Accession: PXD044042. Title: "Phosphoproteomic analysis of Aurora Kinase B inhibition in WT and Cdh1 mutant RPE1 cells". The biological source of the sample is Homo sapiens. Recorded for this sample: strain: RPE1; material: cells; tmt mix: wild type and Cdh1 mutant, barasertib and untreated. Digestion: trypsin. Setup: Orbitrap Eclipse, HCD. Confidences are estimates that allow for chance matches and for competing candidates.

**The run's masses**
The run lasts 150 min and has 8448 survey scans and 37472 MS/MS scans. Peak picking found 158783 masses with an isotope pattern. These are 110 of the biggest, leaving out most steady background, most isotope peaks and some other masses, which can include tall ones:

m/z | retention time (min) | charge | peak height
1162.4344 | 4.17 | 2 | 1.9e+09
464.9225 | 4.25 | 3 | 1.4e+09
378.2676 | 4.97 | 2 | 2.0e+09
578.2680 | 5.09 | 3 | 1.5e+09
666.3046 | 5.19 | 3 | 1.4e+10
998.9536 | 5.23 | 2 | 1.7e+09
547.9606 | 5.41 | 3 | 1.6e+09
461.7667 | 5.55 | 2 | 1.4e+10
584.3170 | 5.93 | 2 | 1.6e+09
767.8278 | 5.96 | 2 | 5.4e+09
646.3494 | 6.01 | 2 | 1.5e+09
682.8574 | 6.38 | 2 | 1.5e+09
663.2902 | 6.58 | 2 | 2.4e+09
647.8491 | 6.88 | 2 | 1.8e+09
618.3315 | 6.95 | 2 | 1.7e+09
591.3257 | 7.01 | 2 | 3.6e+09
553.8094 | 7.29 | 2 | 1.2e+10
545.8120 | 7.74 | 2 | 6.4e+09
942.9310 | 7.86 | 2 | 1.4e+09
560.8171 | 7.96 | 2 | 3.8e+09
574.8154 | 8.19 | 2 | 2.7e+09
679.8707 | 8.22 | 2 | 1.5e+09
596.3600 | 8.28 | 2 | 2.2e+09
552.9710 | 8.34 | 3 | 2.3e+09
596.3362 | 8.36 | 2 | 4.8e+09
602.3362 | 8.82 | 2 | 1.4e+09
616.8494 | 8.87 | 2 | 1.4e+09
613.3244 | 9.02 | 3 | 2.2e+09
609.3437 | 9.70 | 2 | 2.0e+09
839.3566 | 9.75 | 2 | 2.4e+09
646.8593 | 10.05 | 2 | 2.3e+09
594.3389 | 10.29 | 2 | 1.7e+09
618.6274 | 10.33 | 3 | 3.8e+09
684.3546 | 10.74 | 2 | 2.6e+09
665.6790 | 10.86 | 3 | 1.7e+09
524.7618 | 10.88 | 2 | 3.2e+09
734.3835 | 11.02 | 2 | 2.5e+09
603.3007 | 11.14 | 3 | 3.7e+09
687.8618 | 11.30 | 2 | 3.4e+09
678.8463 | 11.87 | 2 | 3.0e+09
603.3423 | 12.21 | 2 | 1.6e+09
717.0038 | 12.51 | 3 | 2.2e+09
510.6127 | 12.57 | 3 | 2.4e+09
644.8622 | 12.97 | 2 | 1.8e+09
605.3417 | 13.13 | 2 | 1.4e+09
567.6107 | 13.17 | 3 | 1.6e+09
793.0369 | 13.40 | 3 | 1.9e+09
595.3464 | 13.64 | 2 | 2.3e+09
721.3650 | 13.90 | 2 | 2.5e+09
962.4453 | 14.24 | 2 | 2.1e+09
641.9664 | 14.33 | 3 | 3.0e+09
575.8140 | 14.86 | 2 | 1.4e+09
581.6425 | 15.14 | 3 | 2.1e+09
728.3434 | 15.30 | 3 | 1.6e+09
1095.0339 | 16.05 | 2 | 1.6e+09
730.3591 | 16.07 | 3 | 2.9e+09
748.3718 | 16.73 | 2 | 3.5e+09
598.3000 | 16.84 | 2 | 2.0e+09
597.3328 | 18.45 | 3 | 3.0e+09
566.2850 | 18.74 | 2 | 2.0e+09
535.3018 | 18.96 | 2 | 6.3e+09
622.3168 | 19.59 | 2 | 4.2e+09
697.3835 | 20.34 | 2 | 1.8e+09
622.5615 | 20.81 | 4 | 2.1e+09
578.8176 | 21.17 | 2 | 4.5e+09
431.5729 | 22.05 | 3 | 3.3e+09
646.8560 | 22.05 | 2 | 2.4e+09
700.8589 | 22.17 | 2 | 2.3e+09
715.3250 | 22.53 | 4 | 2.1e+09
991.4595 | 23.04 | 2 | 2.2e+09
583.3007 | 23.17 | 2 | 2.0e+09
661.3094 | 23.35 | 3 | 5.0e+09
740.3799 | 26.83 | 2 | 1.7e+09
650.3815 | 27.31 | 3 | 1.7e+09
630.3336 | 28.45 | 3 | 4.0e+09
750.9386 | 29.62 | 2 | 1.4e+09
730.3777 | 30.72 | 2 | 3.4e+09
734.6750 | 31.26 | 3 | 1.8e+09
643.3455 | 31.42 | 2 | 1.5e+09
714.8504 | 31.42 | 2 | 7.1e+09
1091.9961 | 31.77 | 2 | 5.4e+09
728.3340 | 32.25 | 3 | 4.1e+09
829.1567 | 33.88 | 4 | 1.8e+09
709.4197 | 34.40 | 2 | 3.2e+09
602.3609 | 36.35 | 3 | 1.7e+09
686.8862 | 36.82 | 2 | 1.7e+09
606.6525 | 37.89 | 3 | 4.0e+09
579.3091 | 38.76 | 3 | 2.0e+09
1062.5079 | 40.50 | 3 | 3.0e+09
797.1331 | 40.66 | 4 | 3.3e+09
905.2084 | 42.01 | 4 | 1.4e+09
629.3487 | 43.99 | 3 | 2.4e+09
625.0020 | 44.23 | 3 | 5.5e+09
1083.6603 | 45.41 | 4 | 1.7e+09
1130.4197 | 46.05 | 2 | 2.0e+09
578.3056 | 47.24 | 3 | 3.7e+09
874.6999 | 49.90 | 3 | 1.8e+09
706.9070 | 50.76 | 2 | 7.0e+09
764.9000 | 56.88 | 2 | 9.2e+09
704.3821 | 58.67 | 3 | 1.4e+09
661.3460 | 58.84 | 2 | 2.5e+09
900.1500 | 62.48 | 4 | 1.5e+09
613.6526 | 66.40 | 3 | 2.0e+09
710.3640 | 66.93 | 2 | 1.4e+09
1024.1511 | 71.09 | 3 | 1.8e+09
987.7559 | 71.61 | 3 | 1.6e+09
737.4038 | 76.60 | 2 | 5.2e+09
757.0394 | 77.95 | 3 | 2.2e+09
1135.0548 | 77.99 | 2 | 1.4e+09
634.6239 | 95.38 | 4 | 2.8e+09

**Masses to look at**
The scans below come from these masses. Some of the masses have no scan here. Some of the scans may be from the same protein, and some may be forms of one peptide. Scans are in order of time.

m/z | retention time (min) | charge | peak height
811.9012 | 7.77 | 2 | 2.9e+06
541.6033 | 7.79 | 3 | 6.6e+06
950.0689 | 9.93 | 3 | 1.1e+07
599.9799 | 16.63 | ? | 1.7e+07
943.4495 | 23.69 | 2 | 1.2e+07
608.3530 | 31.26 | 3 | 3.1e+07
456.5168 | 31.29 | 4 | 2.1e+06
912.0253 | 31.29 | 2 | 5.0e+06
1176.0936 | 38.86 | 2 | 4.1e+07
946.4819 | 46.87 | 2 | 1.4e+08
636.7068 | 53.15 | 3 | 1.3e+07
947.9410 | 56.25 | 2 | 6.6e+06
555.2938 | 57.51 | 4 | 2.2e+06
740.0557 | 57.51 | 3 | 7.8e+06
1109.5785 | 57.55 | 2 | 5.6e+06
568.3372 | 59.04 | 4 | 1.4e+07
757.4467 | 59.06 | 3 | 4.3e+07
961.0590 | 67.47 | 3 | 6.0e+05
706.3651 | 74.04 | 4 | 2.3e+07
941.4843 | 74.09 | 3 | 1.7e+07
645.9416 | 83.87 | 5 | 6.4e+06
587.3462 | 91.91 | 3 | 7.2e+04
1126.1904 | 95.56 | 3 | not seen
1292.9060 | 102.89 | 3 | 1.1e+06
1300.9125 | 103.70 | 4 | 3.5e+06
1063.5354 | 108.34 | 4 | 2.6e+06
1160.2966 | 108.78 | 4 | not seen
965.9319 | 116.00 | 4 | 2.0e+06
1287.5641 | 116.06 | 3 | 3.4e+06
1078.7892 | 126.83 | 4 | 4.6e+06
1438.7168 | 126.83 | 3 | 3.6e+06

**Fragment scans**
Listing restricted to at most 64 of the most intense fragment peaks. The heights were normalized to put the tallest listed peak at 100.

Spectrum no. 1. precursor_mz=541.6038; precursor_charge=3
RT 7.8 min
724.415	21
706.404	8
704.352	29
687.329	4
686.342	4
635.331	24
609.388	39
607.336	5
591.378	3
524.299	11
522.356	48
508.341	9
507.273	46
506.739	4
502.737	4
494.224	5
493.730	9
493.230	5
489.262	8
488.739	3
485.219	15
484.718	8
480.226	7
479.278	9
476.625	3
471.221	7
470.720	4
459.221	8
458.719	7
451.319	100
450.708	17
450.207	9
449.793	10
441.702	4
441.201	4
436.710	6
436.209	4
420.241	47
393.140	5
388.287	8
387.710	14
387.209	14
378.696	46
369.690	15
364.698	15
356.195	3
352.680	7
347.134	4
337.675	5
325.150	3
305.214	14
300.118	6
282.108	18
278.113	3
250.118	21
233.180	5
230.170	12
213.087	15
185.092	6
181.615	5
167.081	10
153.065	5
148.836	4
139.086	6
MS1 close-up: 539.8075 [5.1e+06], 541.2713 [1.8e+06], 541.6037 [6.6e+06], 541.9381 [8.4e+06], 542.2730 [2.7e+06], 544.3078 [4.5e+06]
Possible peptides:
1. [TMTpro]-DSQS[Phospho]PDSAK[TMTpro], 99%
Source protein: Isoform 5 of Sorbin and SH3 domain-containing protein 2 (SORBS2, O94875-5) (or a close relative)
Labelled peaks: 451.319: y1; 522.356: y2; 609.388: y3; 724.415: y4; 420.241: b1; 507.273: b2; 635.331: b3; 591.378: y3-H2O; 706.404: y4-H2O; 489.262: b2-H2O; 704.352: b4-H3PO4; 479.278: a2; 607.336: a3; 185.092: internal PD-CO; 213.087: internal PD; 282.108: internal PDS-H2O; 300.118: internal PDS; 305.214: intact tag

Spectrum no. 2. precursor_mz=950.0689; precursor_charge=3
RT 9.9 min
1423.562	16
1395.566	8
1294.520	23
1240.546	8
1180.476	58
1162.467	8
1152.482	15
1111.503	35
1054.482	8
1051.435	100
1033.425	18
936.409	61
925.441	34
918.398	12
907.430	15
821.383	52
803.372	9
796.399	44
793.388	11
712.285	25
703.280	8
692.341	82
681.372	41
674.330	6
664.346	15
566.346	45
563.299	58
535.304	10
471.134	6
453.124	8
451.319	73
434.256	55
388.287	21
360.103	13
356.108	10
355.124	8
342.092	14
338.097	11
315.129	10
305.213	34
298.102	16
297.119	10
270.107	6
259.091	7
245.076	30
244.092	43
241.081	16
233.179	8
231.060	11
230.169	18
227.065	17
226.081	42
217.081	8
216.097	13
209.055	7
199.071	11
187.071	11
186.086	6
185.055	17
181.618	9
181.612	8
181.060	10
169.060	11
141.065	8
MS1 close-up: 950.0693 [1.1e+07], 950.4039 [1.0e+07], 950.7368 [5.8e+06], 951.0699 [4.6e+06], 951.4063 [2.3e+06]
Possible peptides:
1. [TMTpro]-EEEEDDENEANEGEEDDDK[TMTpro], 99%
Source protein: Bifunctional 3'-5' exonuclease/ATP-dependent helicase WRN (WRN, Q14191)
Labelled peaks: 451.319: y1; 566.346: y2; 681.372: y3; 796.399: y4; 925.441: y5; 1054.482: y6; 1111.503: y7; 1240.546: y8; 434.256: b1; 563.299: b2; 692.341: b3; 821.383: b4; 936.409: b5; 1051.435: b6; 1180.476: b7; 1294.520: b8; 1423.562: b9; 907.430: y5-H2O; 674.330: b3-H2O; 803.372: b4-H2O; 918.398: b5-H2O; 1033.425: b6-H2O; 1162.467: b7-H2O; 535.304: a2; 664.346: a3; 793.388: a4; 1152.482: a7; 1395.566: a9; 169.060: internal EG-H2O; 186.086: internal AN; 187.071: internal EG; 216.097: internal EN-CO; 217.081: internal ED-CO; 226.081: internal EN-H2O; 227.065: internal ED-H2O; 231.060: internal DD; 241.081: internal EE-H2O; 244.092: internal EN; 245.076: internal ED; 259.091: internal EE; 297.119: internal NEA-H2O; 315.129: internal NEA; 342.092: internal EDD-H2O; 360.103: internal EDD; 305.213: intact tag

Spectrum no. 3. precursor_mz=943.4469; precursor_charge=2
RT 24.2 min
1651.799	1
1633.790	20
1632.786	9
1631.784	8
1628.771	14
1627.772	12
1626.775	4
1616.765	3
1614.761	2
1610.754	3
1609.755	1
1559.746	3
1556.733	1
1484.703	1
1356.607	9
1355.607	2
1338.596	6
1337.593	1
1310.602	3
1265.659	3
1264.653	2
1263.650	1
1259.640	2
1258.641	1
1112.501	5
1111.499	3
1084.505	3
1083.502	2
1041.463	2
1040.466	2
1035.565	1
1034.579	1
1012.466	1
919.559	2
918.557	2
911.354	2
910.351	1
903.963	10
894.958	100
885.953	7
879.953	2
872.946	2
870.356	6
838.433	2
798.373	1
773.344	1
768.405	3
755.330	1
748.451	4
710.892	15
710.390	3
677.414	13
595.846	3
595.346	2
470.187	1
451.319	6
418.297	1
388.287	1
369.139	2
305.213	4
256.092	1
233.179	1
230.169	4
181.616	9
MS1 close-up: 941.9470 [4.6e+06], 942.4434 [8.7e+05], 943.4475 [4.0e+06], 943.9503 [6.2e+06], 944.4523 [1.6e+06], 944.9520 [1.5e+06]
Possible peptides:
1. [Acetyl]-AAS[Phospho]DTERDGLAPEK[TMTpro], 80%
2. [Acetyl]-AASDT[Phospho]ERDGLAPEK[TMTpro], 10%
Source protein: Arginine/serine-rich coiled-coil protein 2 (RSRC2, Q7L4I2)
Labelled peaks for the first candidate: 451.319: y1; 677.414: y3; 748.451: y4; 918.557: y6; 595.346: y8^2; 710.390: y10^2; 369.139: b4-H3PO4; 470.187: b5-H3PO4; 755.330: b7-H3PO4; 870.356: b8-H3PO4; 1040.466: b10-H3PO4; 1111.499: b11-H3PO4; 1337.593: b13-H3PO4; 305.213: intact tag

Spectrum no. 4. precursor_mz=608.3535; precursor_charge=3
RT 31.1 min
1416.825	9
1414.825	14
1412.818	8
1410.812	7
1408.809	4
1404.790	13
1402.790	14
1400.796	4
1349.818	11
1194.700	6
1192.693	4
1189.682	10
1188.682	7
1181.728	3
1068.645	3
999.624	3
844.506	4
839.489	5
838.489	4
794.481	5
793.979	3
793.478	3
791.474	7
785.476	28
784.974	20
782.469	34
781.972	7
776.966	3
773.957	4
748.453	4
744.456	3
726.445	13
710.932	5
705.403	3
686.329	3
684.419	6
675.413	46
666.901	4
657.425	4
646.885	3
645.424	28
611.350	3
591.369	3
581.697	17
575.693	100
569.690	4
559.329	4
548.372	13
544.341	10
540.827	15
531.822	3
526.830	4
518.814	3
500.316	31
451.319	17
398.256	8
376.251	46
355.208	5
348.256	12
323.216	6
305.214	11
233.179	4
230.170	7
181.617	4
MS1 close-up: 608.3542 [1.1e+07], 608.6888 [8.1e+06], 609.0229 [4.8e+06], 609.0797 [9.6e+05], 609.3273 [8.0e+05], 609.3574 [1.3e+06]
Possible peptides:
1. [TMTpro]-APALS[Phospho]PTRPPK[TMTpro], 99%
Source protein: Isoform 5 of Sorbin and SH3 domain-containing protein 2 (SORBS2, O94875-5) (or a close relative)
Labelled peaks: 451.319: y1; 548.372: y2; 645.424: y3; 323.216: y3^2; 999.624: y6; 500.316: y6^2; 376.251: b1; 544.341: b3; 657.425: b4; 1068.645: y7-H3PO4; 1181.728: y8-H3PO4; 591.369: y8-H3PO4^2; 1349.818: y10-H3PO4; 675.413: y10-H3PO4^2; 726.445: b5-H3PO4; 540.827: b8-H3PO4^2; 348.256: a1; 575.693: precursor-H3PO4^3; 355.208: internal PTR; 305.214: intact tag

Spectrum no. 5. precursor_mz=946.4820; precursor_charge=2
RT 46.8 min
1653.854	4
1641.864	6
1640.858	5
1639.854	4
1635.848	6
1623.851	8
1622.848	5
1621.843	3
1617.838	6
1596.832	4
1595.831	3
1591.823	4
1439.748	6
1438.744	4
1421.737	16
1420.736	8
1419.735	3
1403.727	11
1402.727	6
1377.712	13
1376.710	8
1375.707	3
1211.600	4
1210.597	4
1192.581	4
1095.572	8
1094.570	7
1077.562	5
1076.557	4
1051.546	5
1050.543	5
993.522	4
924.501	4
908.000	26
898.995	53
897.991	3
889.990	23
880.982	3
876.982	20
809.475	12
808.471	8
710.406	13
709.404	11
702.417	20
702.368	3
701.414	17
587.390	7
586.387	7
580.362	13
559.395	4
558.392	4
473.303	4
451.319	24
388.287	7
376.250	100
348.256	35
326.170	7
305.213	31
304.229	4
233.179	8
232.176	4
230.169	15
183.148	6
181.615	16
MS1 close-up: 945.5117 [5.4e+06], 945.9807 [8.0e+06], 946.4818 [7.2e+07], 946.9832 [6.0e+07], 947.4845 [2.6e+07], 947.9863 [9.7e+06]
Possible peptides:
1. [TMTpro]-APIDTS[Phospho]DVEEK[TMTpro], 60%
2. [TMTpro]-APIDT[Phospho]SDVEEK[TMTpro], 35%
Source protein: Exosome complex component RRP45 (EXOSC9, Q06265)
Labelled peaks for the first candidate: 451.319: y1; 580.362: y2; 709.404: y3; 808.471: y4; 376.250: b1; 473.303: b2; 586.387: b3; 701.414: b4; 348.256: a1; 558.392: a3; 326.170: internal PID; 305.213: intact tag

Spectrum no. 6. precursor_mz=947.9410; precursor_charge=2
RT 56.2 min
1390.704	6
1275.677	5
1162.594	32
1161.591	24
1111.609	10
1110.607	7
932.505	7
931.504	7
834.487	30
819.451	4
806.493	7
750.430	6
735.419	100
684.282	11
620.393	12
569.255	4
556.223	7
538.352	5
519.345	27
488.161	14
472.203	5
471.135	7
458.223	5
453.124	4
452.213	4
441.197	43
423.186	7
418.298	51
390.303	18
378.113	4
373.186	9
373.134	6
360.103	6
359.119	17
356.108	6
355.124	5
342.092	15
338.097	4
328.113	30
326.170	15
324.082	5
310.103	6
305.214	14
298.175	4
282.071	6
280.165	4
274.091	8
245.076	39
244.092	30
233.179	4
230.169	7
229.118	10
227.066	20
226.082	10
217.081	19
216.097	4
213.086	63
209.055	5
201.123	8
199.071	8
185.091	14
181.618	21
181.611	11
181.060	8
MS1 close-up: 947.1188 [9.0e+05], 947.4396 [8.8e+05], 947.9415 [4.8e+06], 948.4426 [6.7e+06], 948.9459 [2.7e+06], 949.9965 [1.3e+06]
Possible peptides:
1. [TMTpro]-LTTDVDPDLDQDED, 99%
Source protein: Triple QxxK/R motif-containing protein (TRIQK, Q629K1)
Labelled peaks: 378.113: y3; 418.298: b1; 519.345: b2; 620.393: b3; 735.419: b4; 834.487: b5; 1161.591: b8; 245.076: y2-H2O; 360.103: y3-H2O; 488.161: y4-H2O; 931.504: b6-H2O; 390.303: a1; 806.493: a5; 326.170: internal PDL; 328.113: internal DPD; 355.124: internal QDE-H2O; 359.119: internal DQD; 373.134: internal QDE; 441.197: internal DPDL; 472.203: internal DLDQ; 569.255: internal PDLDQ; 684.282: internal PDLDQD; 305.214: intact tag; 932.505: b6-H2O 13C; 1162.594: b8 13C

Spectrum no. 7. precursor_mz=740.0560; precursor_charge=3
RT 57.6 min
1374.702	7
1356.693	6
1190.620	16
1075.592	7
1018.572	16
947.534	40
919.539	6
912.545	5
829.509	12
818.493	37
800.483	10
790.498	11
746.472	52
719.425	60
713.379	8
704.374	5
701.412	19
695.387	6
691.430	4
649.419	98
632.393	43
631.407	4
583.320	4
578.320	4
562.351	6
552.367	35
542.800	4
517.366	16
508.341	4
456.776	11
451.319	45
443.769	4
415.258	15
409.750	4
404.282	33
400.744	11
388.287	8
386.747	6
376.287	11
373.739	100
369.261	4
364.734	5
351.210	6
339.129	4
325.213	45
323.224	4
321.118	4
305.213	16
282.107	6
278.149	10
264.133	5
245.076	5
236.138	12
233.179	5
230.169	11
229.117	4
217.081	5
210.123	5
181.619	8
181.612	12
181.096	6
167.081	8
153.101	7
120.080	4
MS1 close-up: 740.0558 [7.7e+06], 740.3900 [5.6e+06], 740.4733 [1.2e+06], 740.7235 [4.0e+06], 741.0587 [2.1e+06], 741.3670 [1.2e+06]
Possible peptides:
1. [TMTpro]-VLDSVEAGDTT[Phospho]PPTK[TMTpro], 98%
Source protein: Phosphatase and actin regulator 4 (PHACTR4, Q8IZ21)
Labelled peaks: 451.319: y1; 552.367: y2; 649.419: y3; 325.213: y3^2; 746.472: y4; 373.739: y4^2; 404.282: b1; 517.366: b2; 632.393: b3; 719.425: b4; 818.493: b5; 947.534: b6; 1018.572: b7; 1075.592: b8; 1190.620: b9; 631.407: y3-H2O; 364.734: y4-H2O^2; 829.509: y5-H3PO4; 415.258: y5-H3PO4^2; 701.412: b4-H2O; 800.483: b5-H2O; 1374.702: b11-H3PO4; 376.287: a1; 691.430: a4; 790.498: a5; 919.539: a6; 217.081: internal DT; 229.117: internal LD; 305.213: intact tag

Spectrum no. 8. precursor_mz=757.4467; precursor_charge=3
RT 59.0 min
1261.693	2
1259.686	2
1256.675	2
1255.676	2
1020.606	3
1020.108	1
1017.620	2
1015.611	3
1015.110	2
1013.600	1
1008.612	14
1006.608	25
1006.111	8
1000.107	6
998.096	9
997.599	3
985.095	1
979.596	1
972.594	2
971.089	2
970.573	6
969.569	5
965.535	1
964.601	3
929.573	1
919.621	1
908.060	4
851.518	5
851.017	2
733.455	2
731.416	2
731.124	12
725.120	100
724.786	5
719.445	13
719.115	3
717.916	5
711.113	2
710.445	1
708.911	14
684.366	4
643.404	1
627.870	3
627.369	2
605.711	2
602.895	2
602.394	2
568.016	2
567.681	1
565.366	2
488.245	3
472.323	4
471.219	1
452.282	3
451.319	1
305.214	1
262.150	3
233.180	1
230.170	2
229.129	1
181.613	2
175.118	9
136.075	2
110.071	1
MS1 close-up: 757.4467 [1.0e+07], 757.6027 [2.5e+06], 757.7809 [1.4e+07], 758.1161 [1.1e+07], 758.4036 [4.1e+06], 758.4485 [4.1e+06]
Possible peptides:
1. [TMTpro]-K[TMTpro]LS[Phospho]QRPTVAELLAR, 90%
Source protein: Phosphatase and actin regulator 4 (PHACTR4, Q8IZ21)
Labelled peaks: 175.118: y1; 472.323: y4; 969.569: y9; 627.369: y11^2; 229.129: y2-NH3; 919.621: b3-H3PO4; 602.394: b5-H3PO4^2; 851.017: b10-H3PO4^2; 724.786: precursor-H3PO4^3; 305.214: intact tag; 602.895: b5-H3PO4^2 13C; 627.870: y11^2 13C; 970.573: y9 13C

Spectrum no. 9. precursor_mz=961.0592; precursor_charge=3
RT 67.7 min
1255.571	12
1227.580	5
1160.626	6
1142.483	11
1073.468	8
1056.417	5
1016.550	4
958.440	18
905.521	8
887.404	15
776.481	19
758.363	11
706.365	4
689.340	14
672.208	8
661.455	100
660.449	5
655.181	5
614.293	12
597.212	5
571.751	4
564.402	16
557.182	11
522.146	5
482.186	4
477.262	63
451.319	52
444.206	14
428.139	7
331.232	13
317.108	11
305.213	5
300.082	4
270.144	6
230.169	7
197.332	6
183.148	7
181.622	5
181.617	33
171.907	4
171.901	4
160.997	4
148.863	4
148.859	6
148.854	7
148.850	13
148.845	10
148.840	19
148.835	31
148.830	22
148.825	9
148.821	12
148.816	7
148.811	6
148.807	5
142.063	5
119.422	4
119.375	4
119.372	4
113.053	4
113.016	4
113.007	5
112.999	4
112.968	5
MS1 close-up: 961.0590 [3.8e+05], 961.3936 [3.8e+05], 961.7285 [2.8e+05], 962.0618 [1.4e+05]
Possible peptides: unknown

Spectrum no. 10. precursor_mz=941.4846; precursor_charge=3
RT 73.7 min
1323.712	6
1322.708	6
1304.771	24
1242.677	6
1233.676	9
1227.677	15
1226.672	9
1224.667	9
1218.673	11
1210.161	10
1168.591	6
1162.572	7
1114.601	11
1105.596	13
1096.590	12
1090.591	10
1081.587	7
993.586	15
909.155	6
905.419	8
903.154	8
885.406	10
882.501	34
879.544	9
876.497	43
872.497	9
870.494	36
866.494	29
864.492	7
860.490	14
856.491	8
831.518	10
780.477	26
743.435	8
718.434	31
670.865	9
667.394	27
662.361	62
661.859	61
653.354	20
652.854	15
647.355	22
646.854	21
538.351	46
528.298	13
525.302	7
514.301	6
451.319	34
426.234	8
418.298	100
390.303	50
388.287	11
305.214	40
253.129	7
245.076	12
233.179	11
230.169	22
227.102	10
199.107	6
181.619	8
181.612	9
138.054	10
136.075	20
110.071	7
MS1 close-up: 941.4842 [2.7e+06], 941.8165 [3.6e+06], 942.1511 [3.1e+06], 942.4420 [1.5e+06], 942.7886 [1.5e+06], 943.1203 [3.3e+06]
Possible peptides:
1. [TMTpro]-LPNNS[Phospho]SRPST[Phospho]PTINVLESK[TMTpro], 30%
2. [TMTpro]-LPNNSS[Phospho]RPST[Phospho]PTINVLESK[TMTpro], 30%
3. [TMTpro]-LPNNS[Phospho]SRPS[Phospho]TPTINVLESK[TMTpro], 10%
4. [TMTpro]-LPNNSS[Phospho]RPS[Phospho]TPTINVLESK[TMTpro], 10%
Source protein: Histone-lysine N-methyltransferase EZH2 (EZH2, Q15910)
Labelled peaks for the first candidate: 451.319: y1; 538.351: y2; 667.394: y3; 780.477: y4; 879.544: y5; 993.586: y6; 1304.771: y9; 418.298: b1; 743.435: b4; 528.298: b7-H3PO4^2; 390.303: a1; 426.234: internal PTIN; 525.302: internal PTINV; 305.214: intact tag

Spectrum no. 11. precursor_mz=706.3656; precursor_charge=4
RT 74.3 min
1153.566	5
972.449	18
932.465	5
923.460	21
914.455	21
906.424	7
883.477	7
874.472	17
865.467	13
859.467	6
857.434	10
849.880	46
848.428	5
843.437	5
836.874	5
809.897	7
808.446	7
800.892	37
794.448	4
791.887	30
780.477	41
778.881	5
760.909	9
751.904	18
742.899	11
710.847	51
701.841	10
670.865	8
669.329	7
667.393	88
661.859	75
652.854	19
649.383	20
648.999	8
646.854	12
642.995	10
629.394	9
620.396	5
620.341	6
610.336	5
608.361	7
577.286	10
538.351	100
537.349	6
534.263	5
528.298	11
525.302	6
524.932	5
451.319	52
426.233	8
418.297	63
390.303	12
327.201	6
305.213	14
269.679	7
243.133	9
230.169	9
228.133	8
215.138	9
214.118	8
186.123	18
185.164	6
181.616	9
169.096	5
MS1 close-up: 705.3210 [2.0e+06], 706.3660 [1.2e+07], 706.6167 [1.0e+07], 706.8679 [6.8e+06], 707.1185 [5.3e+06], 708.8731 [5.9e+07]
Possible peptides:
1. [TMTpro]-LPNNS[Phospho]SRPST[Phospho]PTINVLESK[TMTpro], 65%
2. [TMTpro]-LPNNSS[Phospho]RPST[Phospho]PTINVLESK[TMTpro], 25%
3. [TMTpro]-LPNNS[Phospho]SRPSTPT[Phospho]INVLESK[TMTpro], 5%
Source protein: Histone-lysine N-methyltransferase EZH2 (EZH2, Q15910)
Labelled peaks for the first candidate: 451.319: y1; 538.351: y2; 269.679: y2^2; 667.393: y3; 780.477: y4; 418.297: b1; 629.394: b3; 1153.566: b7; 577.286: b7^2; 669.329: b9^2; 972.449: b14^2; 649.383: y3-H2O; 528.298: b7-H3PO4^2; 620.341: b9-H3PO4^2; 710.847: b10-H3PO4^2; 809.897: b12-H3PO4^2; 849.880: b12-H2O^2; 906.424: b13-H2O^2; 923.460: b14-H3PO4^2; 390.303: a1; 186.123: internal NV-CO; 214.118: internal NV; 215.138: internal TI; 228.133: internal IN; 243.133: internal LE; 327.201: internal INV; 426.233: internal PTIN; 525.302: internal PTINV; 305.213: intact tag

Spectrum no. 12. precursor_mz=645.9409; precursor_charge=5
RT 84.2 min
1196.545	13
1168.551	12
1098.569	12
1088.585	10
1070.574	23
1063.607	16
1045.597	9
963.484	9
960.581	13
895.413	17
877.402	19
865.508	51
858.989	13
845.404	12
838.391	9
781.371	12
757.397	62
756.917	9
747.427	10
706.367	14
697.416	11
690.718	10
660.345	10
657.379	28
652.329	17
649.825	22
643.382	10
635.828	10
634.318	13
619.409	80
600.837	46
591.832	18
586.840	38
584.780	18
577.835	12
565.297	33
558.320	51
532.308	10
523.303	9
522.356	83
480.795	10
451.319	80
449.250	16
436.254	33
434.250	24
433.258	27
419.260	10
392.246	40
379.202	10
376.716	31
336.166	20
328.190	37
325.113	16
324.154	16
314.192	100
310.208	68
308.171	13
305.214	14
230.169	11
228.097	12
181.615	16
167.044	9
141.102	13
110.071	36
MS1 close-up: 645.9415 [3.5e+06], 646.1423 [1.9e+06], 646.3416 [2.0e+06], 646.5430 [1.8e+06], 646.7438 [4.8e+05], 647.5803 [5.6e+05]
Possible peptides:
1. [TMTpro]-SPS[Phospho]PPLPTHIPPEPPRT[Phospho]PPFPAK[TMTpro], 98%
Source protein: Phosphatase and actin regulator 4 (PHACTR4, Q8IZ21)
Labelled peaks: 451.319: y1; 522.356: y2; 619.409: y3; 310.208: y3^2; 960.581: y6; 480.795: y6^2; 392.246: b1; 963.484: b6; 649.825: b9^2; 706.367: b10^2; 697.416: y10-H3PO4^2; 858.989: y13-H3PO4^2; 558.320: b3-H3PO4; 865.508: b6-H3PO4; 1063.607: b8-H3PO4; 600.837: b9-H3PO4^2; 657.379: b10-H3PO4^2; 324.154: internal PPE; 336.166: internal PTH; 449.250: internal LPTH; 110.071: immonium H; 305.214: intact tag

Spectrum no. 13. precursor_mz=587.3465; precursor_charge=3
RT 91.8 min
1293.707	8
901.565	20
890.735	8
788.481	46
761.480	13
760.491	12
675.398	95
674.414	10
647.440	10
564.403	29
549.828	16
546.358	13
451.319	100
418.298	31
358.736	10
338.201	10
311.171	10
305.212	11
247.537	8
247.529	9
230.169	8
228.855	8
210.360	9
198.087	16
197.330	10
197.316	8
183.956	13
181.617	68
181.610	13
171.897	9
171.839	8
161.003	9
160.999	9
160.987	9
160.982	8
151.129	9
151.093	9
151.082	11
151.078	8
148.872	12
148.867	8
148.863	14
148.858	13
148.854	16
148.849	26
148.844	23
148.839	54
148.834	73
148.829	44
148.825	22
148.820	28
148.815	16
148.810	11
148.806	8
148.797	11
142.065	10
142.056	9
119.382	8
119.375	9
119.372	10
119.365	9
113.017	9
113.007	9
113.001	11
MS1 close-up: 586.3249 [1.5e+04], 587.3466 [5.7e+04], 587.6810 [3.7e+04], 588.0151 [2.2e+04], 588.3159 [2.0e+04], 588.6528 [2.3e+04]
Possible peptides:
1. [TMTpro]-IQEILT[Phospho]QVK[TMTpro], 85%
Source protein: Insulin-like growth factor 2 mRNA-binding protein 3 (IGF2BP3, O00425)
Labelled peaks: 451.319: y1; 418.298: b1; 546.358: b2; 675.398: b3; 788.481: b4; 901.565: b5; 761.480: y4-H3PO4; 760.491: a4; 305.212: intact tag

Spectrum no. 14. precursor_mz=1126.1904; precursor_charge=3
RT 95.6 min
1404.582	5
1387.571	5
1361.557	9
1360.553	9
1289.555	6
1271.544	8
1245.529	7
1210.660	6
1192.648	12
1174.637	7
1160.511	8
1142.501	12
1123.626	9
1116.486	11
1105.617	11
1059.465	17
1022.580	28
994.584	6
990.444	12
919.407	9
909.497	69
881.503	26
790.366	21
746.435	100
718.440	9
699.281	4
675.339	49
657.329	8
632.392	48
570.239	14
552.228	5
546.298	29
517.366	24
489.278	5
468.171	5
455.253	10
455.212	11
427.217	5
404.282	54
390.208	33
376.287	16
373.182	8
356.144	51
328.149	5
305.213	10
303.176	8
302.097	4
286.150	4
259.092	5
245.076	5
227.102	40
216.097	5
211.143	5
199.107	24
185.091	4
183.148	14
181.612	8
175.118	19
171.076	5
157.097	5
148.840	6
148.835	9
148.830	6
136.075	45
Possible peptides:
1. [TMTpro]-VLDNYLTSPLPEEVDETS[Phospho]AEDEGVSQR, 95%
Source protein: Chloride intracellular channel protein 1 (CLIC1, O00299)
Labelled peaks: 175.118: y1; 303.176: y2; 390.208: y3; 489.278: y4; 546.298: y5; 675.339: y6; 790.366: y7; 919.407: y8; 990.444: y9; 404.282: b1; 517.366: b2; 632.392: b3; 746.435: b4; 909.497: b5; 1022.580: b6; 1123.626: b7; 1210.660: b8; 286.150: y2-NH3; 373.182: y3-NH3; 657.329: y6-H2O; 1059.465: y10-H3PO4; 1160.511: y11-H3PO4; 1289.555: y12-H3PO4; 1404.582: y13-H3PO4; 1105.617: b7-H2O; 1192.648: b8-H2O; 376.287: a1; 718.440: a4; 881.503: a5; 994.584: a6; 157.097: internal GV; 183.148: internal PL-CO; 185.091: internal SP; 199.107: internal PE-CO; 211.143: internal PL; 216.097: internal SQ; 227.102: internal PE; 245.076: internal DE; 259.092: internal EE; 302.097: internal DEG; 356.144: internal PEE; 455.212: internal PEEV; 570.239: internal PEEVD; 699.281: internal PEEVDE; 136.075: immonium Y; 305.213: intact tag

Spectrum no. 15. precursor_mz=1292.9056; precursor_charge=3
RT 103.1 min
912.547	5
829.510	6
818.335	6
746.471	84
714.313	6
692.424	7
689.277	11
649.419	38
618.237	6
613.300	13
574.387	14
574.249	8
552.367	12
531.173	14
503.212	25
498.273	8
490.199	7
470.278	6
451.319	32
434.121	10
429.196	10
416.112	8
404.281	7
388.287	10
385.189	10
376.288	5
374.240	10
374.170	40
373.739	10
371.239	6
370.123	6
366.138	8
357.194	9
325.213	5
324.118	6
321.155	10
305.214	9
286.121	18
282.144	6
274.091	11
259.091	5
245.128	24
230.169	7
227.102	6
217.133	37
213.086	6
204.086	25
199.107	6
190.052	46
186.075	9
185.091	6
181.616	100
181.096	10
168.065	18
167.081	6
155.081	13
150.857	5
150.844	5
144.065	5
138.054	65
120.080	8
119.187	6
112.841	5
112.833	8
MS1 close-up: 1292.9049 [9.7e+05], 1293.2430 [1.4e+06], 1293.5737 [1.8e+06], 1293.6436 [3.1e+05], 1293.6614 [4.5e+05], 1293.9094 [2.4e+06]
Compared with scan 7, the neutral mass is about 1658.55 Da heavier. Shared peaks include that scan's y1, y2, y3, y3^2, y4 and y4^2.
Possible peptides:
1. [Acetyl]-M[Oxidation]EDPFEEADQPTTEPGMVLDSVEAGDTT[Phospho]PPTK[TMTpro], 80%
2. [Acetyl]-M[Oxidation]EDPFEEADQPTTEPGMVLDSVEAGDT[Phospho]TPPTK[TMTpro], 5%
Source protein: Phosphatase and actin regulator 4 (PHACTR4, Q8IZ21)
Labelled peaks for the first candidate: 451.319: y1; 552.367: y2; 649.419: y3; 325.213: y3^2; 746.471: y4; 373.739: y4^2; 190.052: b1; 434.121: b3; 531.173: b4; 829.510: y5-H3PO4; 370.123: b3-CH4SO; 416.112: b3-H2O; 286.121: internal PGM; 374.170: internal PFE; 385.189: internal PGMV; 429.196: internal PTTE; 498.273: internal PGMVL; 503.212: internal PFEE; 574.249: internal PFEEA; 613.300: internal PGMVLD; 689.277: internal PFEEAD; 120.080: immonium F; 305.214: intact tag

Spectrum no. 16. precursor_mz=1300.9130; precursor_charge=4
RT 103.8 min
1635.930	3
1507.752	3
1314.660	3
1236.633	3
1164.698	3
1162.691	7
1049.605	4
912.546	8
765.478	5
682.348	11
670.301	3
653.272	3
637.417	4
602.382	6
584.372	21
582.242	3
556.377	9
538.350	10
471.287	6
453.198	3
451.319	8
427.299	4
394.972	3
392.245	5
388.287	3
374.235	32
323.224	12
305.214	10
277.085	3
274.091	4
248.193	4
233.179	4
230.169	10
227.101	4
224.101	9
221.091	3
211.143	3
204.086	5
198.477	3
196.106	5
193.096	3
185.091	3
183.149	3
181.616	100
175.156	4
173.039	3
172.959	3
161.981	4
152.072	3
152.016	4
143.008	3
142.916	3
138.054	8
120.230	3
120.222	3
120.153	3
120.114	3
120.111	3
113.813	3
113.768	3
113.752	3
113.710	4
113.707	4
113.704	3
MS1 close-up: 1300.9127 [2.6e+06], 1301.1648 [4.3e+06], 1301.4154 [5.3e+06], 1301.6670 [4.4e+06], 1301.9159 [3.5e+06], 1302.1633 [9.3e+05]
Possible peptides: no peptide assigned

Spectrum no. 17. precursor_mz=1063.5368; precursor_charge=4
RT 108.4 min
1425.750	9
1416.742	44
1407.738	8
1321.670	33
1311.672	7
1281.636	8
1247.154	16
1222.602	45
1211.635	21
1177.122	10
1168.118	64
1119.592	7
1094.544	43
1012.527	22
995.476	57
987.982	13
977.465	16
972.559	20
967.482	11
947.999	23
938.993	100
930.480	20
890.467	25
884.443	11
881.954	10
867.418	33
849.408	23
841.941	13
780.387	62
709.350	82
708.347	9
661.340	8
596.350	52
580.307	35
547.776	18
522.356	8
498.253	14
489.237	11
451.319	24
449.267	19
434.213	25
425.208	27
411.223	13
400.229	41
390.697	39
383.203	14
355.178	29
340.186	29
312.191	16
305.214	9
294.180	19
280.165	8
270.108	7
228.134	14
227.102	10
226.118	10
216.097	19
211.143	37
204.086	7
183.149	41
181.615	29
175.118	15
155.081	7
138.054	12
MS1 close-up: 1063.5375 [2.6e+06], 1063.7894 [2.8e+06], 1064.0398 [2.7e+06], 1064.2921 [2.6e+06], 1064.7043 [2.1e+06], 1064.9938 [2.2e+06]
Possible peptides:
1. [TMTpro]-GSMEASQVQVPLEASPITFPPPC[Carbamidomethyl]APERPPIS[Phospho]PVPGAR, 99%
Source protein: Isoform PML-2 of Protein PML (PML, P29590-8) (or a close relative)
Labelled peaks: 175.118: y1; 400.229: y4; 596.350: y6; 987.982: y18^2; 449.267: b2; 580.307: b3; 709.350: b4; 780.387: b5; 867.418: b6; 995.476: b7; 1094.544: b8; 1222.602: b9; 1321.670: b10; 383.203: y4-NH3; 972.559: y10-H3PO4; 841.941: y16-H3PO4^2; 890.467: y17-H3PO4^2; 938.993: y18-H3PO4^2; 1012.527: y19-H3PO4^2; 1119.592: y21-H3PO4^2; 1168.118: y22-H3PO4^2; 1211.635: y23-H3PO4^2; 1247.154: y24-H3PO4^2; 1311.672: y25-H3PO4^2; 1416.742: y27-H3PO4^2; 849.408: b6-H2O; 977.465: b7-H2O; 967.482: a7; 155.081: internal PG; 183.149: internal PL-CO; 211.143: internal PL; 216.097: internal SQ; 226.118: internal PGA; 227.102: internal PE; 228.134: internal QV; 294.180: internal PVP; 312.191: internal PIT; 340.186: internal PLE; 411.223: internal PLEA; 498.253: internal PLEAS; 305.214: intact tag

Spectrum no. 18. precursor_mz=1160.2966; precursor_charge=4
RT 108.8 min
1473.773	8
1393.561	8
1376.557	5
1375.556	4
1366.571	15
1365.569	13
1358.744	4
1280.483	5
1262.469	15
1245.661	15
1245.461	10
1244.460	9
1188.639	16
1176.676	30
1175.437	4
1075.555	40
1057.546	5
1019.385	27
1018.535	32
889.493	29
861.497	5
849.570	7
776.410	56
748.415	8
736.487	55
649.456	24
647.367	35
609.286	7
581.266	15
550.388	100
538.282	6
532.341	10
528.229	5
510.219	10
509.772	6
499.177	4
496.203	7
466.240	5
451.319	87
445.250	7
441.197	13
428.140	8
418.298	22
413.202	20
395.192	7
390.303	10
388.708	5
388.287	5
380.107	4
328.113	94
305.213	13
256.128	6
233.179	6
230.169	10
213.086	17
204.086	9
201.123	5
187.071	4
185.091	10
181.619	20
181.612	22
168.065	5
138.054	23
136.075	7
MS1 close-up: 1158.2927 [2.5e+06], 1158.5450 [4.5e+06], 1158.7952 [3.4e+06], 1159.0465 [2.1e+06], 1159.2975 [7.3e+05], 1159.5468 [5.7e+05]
Possible peptides:
1. [TMTpro]-INDELEGLGLDAGS[Phospho]EGDPPRDDC[Carbamidomethyl]YDSSSLPDDISVVK[TMTpro], 20%
2. [TMTpro]-INDELEGLGLDAGSEGDPPRDDC[Carbamidomethyl]YDS[Phospho]SSLPDDISVVK[TMTpro], 20%
3. [TMTpro]-INDELEGLGLDAGSEGDPPRDDC[Carbamidomethyl]YDSS[Phospho]SLPDDISVVK[TMTpro], 20%
4. [TMTpro]-INDELEGLGLDAGSEGDPPRDDC[Carbamidomethyl]YDSSS[Phospho]LPDDISVVK[TMTpro], 20%
Source protein: BEN domain-containing protein 3 (BEND3, Q5T5X7)
Labelled peaks for the first candidate: 451.319: y1; 550.388: y2; 649.456: y3; 736.487: y4; 849.570: y5; 1176.676: y8; 418.298: b1; 532.341: b2; 647.367: b3; 776.410: b4; 889.493: b5; 1018.535: b6; 1075.555: b7; 1188.639: b8; 1245.661: b9; 1358.744: b10; 1473.773: b11; 1057.546: b7-H2O; 390.303: a1; 748.415: a4; 861.497: a5; 185.091: internal DP-CO; 187.071: internal EG; 201.123: internal SL; 213.086: internal DP; 328.113: internal PDD; 413.202: internal SLPD; 441.197: internal LPDD; 466.240: internal DPPR; 528.229: internal PDDIS; 581.266: internal PPRDD; 136.075: immonium Y; 305.213: intact tag

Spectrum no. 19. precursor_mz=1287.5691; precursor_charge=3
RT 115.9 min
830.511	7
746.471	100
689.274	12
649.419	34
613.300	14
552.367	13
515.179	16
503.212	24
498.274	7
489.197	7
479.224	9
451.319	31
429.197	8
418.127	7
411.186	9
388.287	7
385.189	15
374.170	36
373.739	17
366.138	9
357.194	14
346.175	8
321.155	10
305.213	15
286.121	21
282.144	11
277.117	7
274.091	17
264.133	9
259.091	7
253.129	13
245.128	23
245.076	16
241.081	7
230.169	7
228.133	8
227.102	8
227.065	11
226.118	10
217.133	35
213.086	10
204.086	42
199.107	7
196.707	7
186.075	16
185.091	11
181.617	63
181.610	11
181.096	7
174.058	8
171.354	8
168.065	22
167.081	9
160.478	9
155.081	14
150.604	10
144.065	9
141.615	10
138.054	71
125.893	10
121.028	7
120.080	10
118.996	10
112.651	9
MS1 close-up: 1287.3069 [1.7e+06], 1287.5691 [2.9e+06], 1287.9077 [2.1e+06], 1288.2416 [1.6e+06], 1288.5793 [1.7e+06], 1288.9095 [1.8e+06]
Possible peptides:
1. [Acetyl]-MEDPFEEADQPTTEPGMVLDSVEAGDTT[Phospho]PPTK[TMTpro], 35%
2. [Acetyl]-MEDPFEEADQPTTEPGMVLDSVEAGDT[Phospho]TPPTK[TMTpro], 15%
Source protein: Phosphatase and actin regulator 4 (PHACTR4, Q8IZ21), if the peptide is right
Labelled peaks for the first candidate: 451.319: y1; 552.367: y2; 649.419: y3; 746.471: y4; 373.739: y4^2; 174.058: b1; 418.127: b3; 515.179: b4; 286.121: internal PGM; 374.170: internal PFE; 385.189: internal PGMV; 429.197: internal PTTE; 489.197: internal EDPF; 498.274: internal PGMVL; 503.212: internal PFEE; 613.300: internal PGMVLD; 689.274: internal PFEEAD; 120.080: immonium F; 305.213: intact tag

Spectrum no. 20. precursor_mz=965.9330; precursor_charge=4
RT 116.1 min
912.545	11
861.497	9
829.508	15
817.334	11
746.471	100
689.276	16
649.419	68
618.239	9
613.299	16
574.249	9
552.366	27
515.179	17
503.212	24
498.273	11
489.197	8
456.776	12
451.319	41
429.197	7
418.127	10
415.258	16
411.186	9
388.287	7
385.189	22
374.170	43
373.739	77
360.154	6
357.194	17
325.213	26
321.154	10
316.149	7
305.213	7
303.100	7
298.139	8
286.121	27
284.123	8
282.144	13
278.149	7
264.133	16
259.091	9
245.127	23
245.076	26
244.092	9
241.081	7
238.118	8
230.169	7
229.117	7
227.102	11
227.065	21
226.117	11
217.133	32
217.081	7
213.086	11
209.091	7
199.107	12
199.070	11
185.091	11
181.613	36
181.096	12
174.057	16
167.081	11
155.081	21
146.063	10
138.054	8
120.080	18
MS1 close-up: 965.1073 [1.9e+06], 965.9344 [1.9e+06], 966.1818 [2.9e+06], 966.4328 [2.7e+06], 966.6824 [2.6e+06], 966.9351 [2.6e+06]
Relative to scan 7, the neutral mass is about 1642.56 Da heavier. Shared peaks include that scan's y1, y2, y3, y3^2, y4 and y4^2.
Possible peptides:
1. [Acetyl]-MEDPFEEADQPTTEPGMVLDSVEAGDTT[Phospho]PPTK[TMTpro], 85%
Source protein: Phosphatase and actin regulator 4 (PHACTR4, Q8IZ21)
Labelled peaks: 451.319: y1; 552.366: y2; 649.419: y3; 325.213: y3^2; 746.471: y4; 373.739: y4^2; 174.057: b1; 303.100: b2; 418.127: b3; 515.179: b4; 829.508: y5-H3PO4; 415.258: y5-H3PO4^2; 146.063: a1; 155.081: internal PG; 181.096: internal PT-H2O; 185.091: internal DP-CO; 199.070: internal DT-H2O; 199.107: internal PT; 209.091: internal EP-H2O; 213.086: internal DP; 217.081: internal DT; 217.133: internal PF-CO; 226.117: internal QP; 227.065: internal ED-H2O; 227.102: internal EP; 229.117: internal LD; 241.081: internal EE-H2O; 244.092: internal DQ; 245.076: internal ED; 245.127: internal PF; 259.091: internal EE; 284.123: internal EPG; 286.121: internal PGM; 298.139: internal LDS-H2O; 316.149: internal LDS; 360.154: internal DPF; 374.170: internal PFE; 385.189: internal PGMV; 429.197: internal PTTE; 489.197: internal EDPF; 498.273: internal PGMVL; 503.212: internal PFEE; 574.249: internal PFEEA; 613.299: internal PGMVLD; 689.276: internal PFEEAD; 120.080: immonium F; 305.213: intact tag

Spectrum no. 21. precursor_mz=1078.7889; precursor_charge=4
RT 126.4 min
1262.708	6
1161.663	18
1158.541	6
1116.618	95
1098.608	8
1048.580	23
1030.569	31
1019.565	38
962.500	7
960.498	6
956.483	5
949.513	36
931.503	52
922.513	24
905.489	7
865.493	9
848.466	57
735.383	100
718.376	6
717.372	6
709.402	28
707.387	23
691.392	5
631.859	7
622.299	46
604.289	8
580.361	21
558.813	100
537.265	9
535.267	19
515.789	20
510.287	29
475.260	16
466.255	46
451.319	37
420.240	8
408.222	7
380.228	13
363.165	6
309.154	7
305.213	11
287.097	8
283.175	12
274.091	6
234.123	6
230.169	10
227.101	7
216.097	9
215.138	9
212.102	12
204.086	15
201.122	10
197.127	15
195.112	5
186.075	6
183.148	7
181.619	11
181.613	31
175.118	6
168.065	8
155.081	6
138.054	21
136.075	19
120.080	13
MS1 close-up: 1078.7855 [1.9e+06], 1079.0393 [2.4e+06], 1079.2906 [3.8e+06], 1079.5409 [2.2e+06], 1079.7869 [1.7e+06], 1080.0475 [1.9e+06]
Possible peptides:
1. [TMTpro]-DDSIITVLTGNGDYYSSGNDLTNFTDIPPGGVEEK[TMTpro], 90%
Source protein: Enoyl-CoA delta isomerase 2 (ECI2, O75521)
Labelled peaks: 451.319: y1; 580.361: y2; 709.402: y3; 865.493: y5; 922.513: y6; 1019.565: y7; 510.287: y7^2; 1116.618: y8; 558.813: y8^2; 420.240: b1; 535.267: b2; 622.299: b3; 735.383: b4; 848.466: b5; 949.513: b6; 1048.580: b7; 1161.663: b8; 1262.708: b9; 691.392: y3-H2O; 905.489: y6-NH3; 1098.608: y8-H2O; 604.289: b3-H2O; 717.372: b4-H2O; 931.503: b6-H2O; 1030.569: b7-H2O; 707.387: a4; 155.081: internal PG; 195.112: internal PP; 197.127: internal IT-H2O; 201.122: internal SI; 212.102: internal PGG; 215.138: internal IT; 216.097: internal TN; 287.097: internal NGD; 309.154: internal PPGG; 363.165: internal TNF; 408.222: internal PPGGV; 537.265: internal PPGGVE; 120.080: immonium F; 136.075: immonium Y; 305.213: intact tag

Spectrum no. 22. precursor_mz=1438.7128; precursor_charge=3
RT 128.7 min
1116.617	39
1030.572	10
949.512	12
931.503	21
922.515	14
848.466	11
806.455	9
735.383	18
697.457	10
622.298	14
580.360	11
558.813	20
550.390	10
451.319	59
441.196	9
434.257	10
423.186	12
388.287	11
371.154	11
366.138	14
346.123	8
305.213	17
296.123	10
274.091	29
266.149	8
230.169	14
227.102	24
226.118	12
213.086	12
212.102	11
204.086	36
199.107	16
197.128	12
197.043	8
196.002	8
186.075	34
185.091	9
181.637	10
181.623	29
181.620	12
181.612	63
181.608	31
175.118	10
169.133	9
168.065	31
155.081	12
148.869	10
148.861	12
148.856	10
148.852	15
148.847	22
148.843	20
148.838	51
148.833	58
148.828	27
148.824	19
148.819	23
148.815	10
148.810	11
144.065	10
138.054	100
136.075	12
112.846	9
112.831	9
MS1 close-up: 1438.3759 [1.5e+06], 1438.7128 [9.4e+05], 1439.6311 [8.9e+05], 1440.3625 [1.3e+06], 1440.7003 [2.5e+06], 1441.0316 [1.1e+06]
Possible peptides:
1. [TMTpro]-DDSIITVLTGN[Deamidated]GDYYSSGNDLTNFTDIPPGGVEEK[TMTpro] selected as M+1, 40%
2. [TMTpro]-DDSIITVLTGNGDYYSSGNDLTN[Deamidated]FTDIPPGGVEEK[TMTpro] selected as M+1, 10%
3. [TMTpro]-DDSIITVLTGNGDYYSSGN[Deamidated]DLTNFTDIPPGGVEEK[TMTpro] selected as M+1, 5%
Source protein: Enoyl-CoA delta isomerase 2 (ECI2, O75521), if the peptide is right
Labelled peaks for the first candidate: 451.319: y1; 580.360: y2; 922.515: y6; 1116.617: y8; 558.813: y8^2; 622.298: b3; 735.383: b4; 848.466: b5; 949.512: b6; 931.503: b6-H2O; 1030.572: b7-H2O; 136.075: immonium Y; 305.213: intact tag

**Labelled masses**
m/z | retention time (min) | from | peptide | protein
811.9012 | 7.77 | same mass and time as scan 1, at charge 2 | [TMTpro]-DSQS[Phospho]PDSAK[TMTpro] | SORBS2 (or a close relative)
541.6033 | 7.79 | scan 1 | [TMTpro]-DSQS[Phospho]PDSAK[TMTpro] | SORBS2 (or a close relative)
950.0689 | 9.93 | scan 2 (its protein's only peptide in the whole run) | [TMTpro]-EEEEDDENEANEGEEDDDK[TMTpro] | WRN (rests on one peptide)
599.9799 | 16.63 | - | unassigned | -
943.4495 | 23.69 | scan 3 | [Acetyl]-AAS[Phospho]DTERDGLAPEK[TMTpro] (site uncertain) | RSRC2
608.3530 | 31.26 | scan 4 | [TMTpro]-APALS[Phospho]PTRPPK[TMTpro] | SORBS2 (or a close relative)
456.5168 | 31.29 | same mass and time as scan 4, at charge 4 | [TMTpro]-APALS[Phospho]PTRPPK[TMTpro] | SORBS2 (or a close relative)
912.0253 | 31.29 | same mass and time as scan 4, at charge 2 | [TMTpro]-APALS[Phospho]PTRPPK[TMTpro] | SORBS2 (or a close relative)
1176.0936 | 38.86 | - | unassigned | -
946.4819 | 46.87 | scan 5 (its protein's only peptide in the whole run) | [TMTpro]-APIDTS[Phospho]DVEEK[TMTpro] (site uncertain) | EXOSC9 (rests on one peptide)
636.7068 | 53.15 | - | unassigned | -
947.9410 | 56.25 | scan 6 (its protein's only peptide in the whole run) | [TMTpro]-LTTDVDPDLDQDED | TRIQK (rests on one peptide)
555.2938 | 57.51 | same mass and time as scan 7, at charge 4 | [TMTpro]-VLDSVEAGDTT[Phospho]PPTK[TMTpro] | PHACTR4
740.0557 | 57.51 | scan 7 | [TMTpro]-VLDSVEAGDTT[Phospho]PPTK[TMTpro] | PHACTR4
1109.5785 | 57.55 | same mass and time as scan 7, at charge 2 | [TMTpro]-VLDSVEAGDTT[Phospho]PPTK[TMTpro] | PHACTR4
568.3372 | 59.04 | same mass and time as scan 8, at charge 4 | [TMTpro]-K[TMTpro]LS[Phospho]QRPTVAELLAR | PHACTR4
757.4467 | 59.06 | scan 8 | [TMTpro]-K[TMTpro]LS[Phospho]QRPTVAELLAR | PHACTR4
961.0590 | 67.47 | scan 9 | unassigned | -
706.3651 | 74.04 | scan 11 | [TMTpro]-LPNNS[Phospho]SRPST[Phospho]PTINVLESK[TMTpro] (site uncertain) | EZH2
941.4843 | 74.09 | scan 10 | [TMTpro]-LPNNS[Phospho]SRPST[Phospho]PTINVLESK[TMTpro] (site uncertain) | EZH2
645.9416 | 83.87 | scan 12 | [TMTpro]-SPS[Phospho]PPLPTHIPPEPPRT[Phospho]PPFPAK[TMTpro] | PHACTR4
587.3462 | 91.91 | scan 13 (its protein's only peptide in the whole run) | [TMTpro]-IQEILT[Phospho]QVK[TMTpro] | IGF2BP3 (rests on one peptide)
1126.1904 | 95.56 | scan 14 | [TMTpro]-VLDNYLTSPLPEEVDETS[Phospho]AEDEGVSQR | CLIC1
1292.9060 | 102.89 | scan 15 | [Acetyl]-M[Oxidation]EDPFEEADQPTTEPGMVLDSVEAGDTT[Phospho]PPTK[TMTpro] (site uncertain) | PHACTR4
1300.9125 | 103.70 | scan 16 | unassigned | -
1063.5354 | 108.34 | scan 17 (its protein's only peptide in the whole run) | [TMTpro]-GSMEASQVQVPLEASPITFPPPC[Carbamidomethyl]APERPPIS[Phospho]PVPGAR | PML (or a close relative) (rests on one peptide)
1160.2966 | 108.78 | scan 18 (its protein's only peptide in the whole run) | [TMTpro]-INDELEGLGLDAGS[Phospho]EGDPPRDDC[Carbamidomethyl]YDSSSLPDDISVVK[TMTpro] (site uncertain) | BEND3 (rests on one peptide)
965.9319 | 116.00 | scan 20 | [Acetyl]-MEDPFEEADQPTTEPGMVLDSVEAGDTT[Phospho]PPTK[TMTpro] | PHACTR4
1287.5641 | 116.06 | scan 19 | [Acetyl]-MEDPFEEADQPTTEPGMVLDSVEAGDTT[Phospho]PPTK[TMTpro] (only a guess) | PHACTR4, if the peptide is right
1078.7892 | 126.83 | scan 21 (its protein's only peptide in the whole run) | [TMTpro]-DDSIITVLTGNGDYYSSGNDLTNFTDIPPGGVEEK[TMTpro] | ECI2 (rests on one peptide)
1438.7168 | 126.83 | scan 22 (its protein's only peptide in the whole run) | [TMTpro]-DDSIITVLTGN[Deamidated]GDYYSSGNDLTNFTDIPPGGVEEK[TMTpro] selected as M+1 (only a guess) | ECI2, if the peptide is right (rests on one peptide)

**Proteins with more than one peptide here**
- Scans 1 and 4: 2 peptides of Isoform 5 of Sorbin and SH3 domain-containing protein 2 (SORBS2, O94875-5). These scans cover residues 6-14 and 320-330 of its 645 residues. Each could also come from a close relative.
- Scans 7, 8, 12, 15 and 20: 4 peptides of Phosphatase and actin regulator 4 (PHACTR4, Q8IZ21). These scans cover residues 1-32, 342-364 and 626-639 of its 702 residues. Scan 19 may belong here too.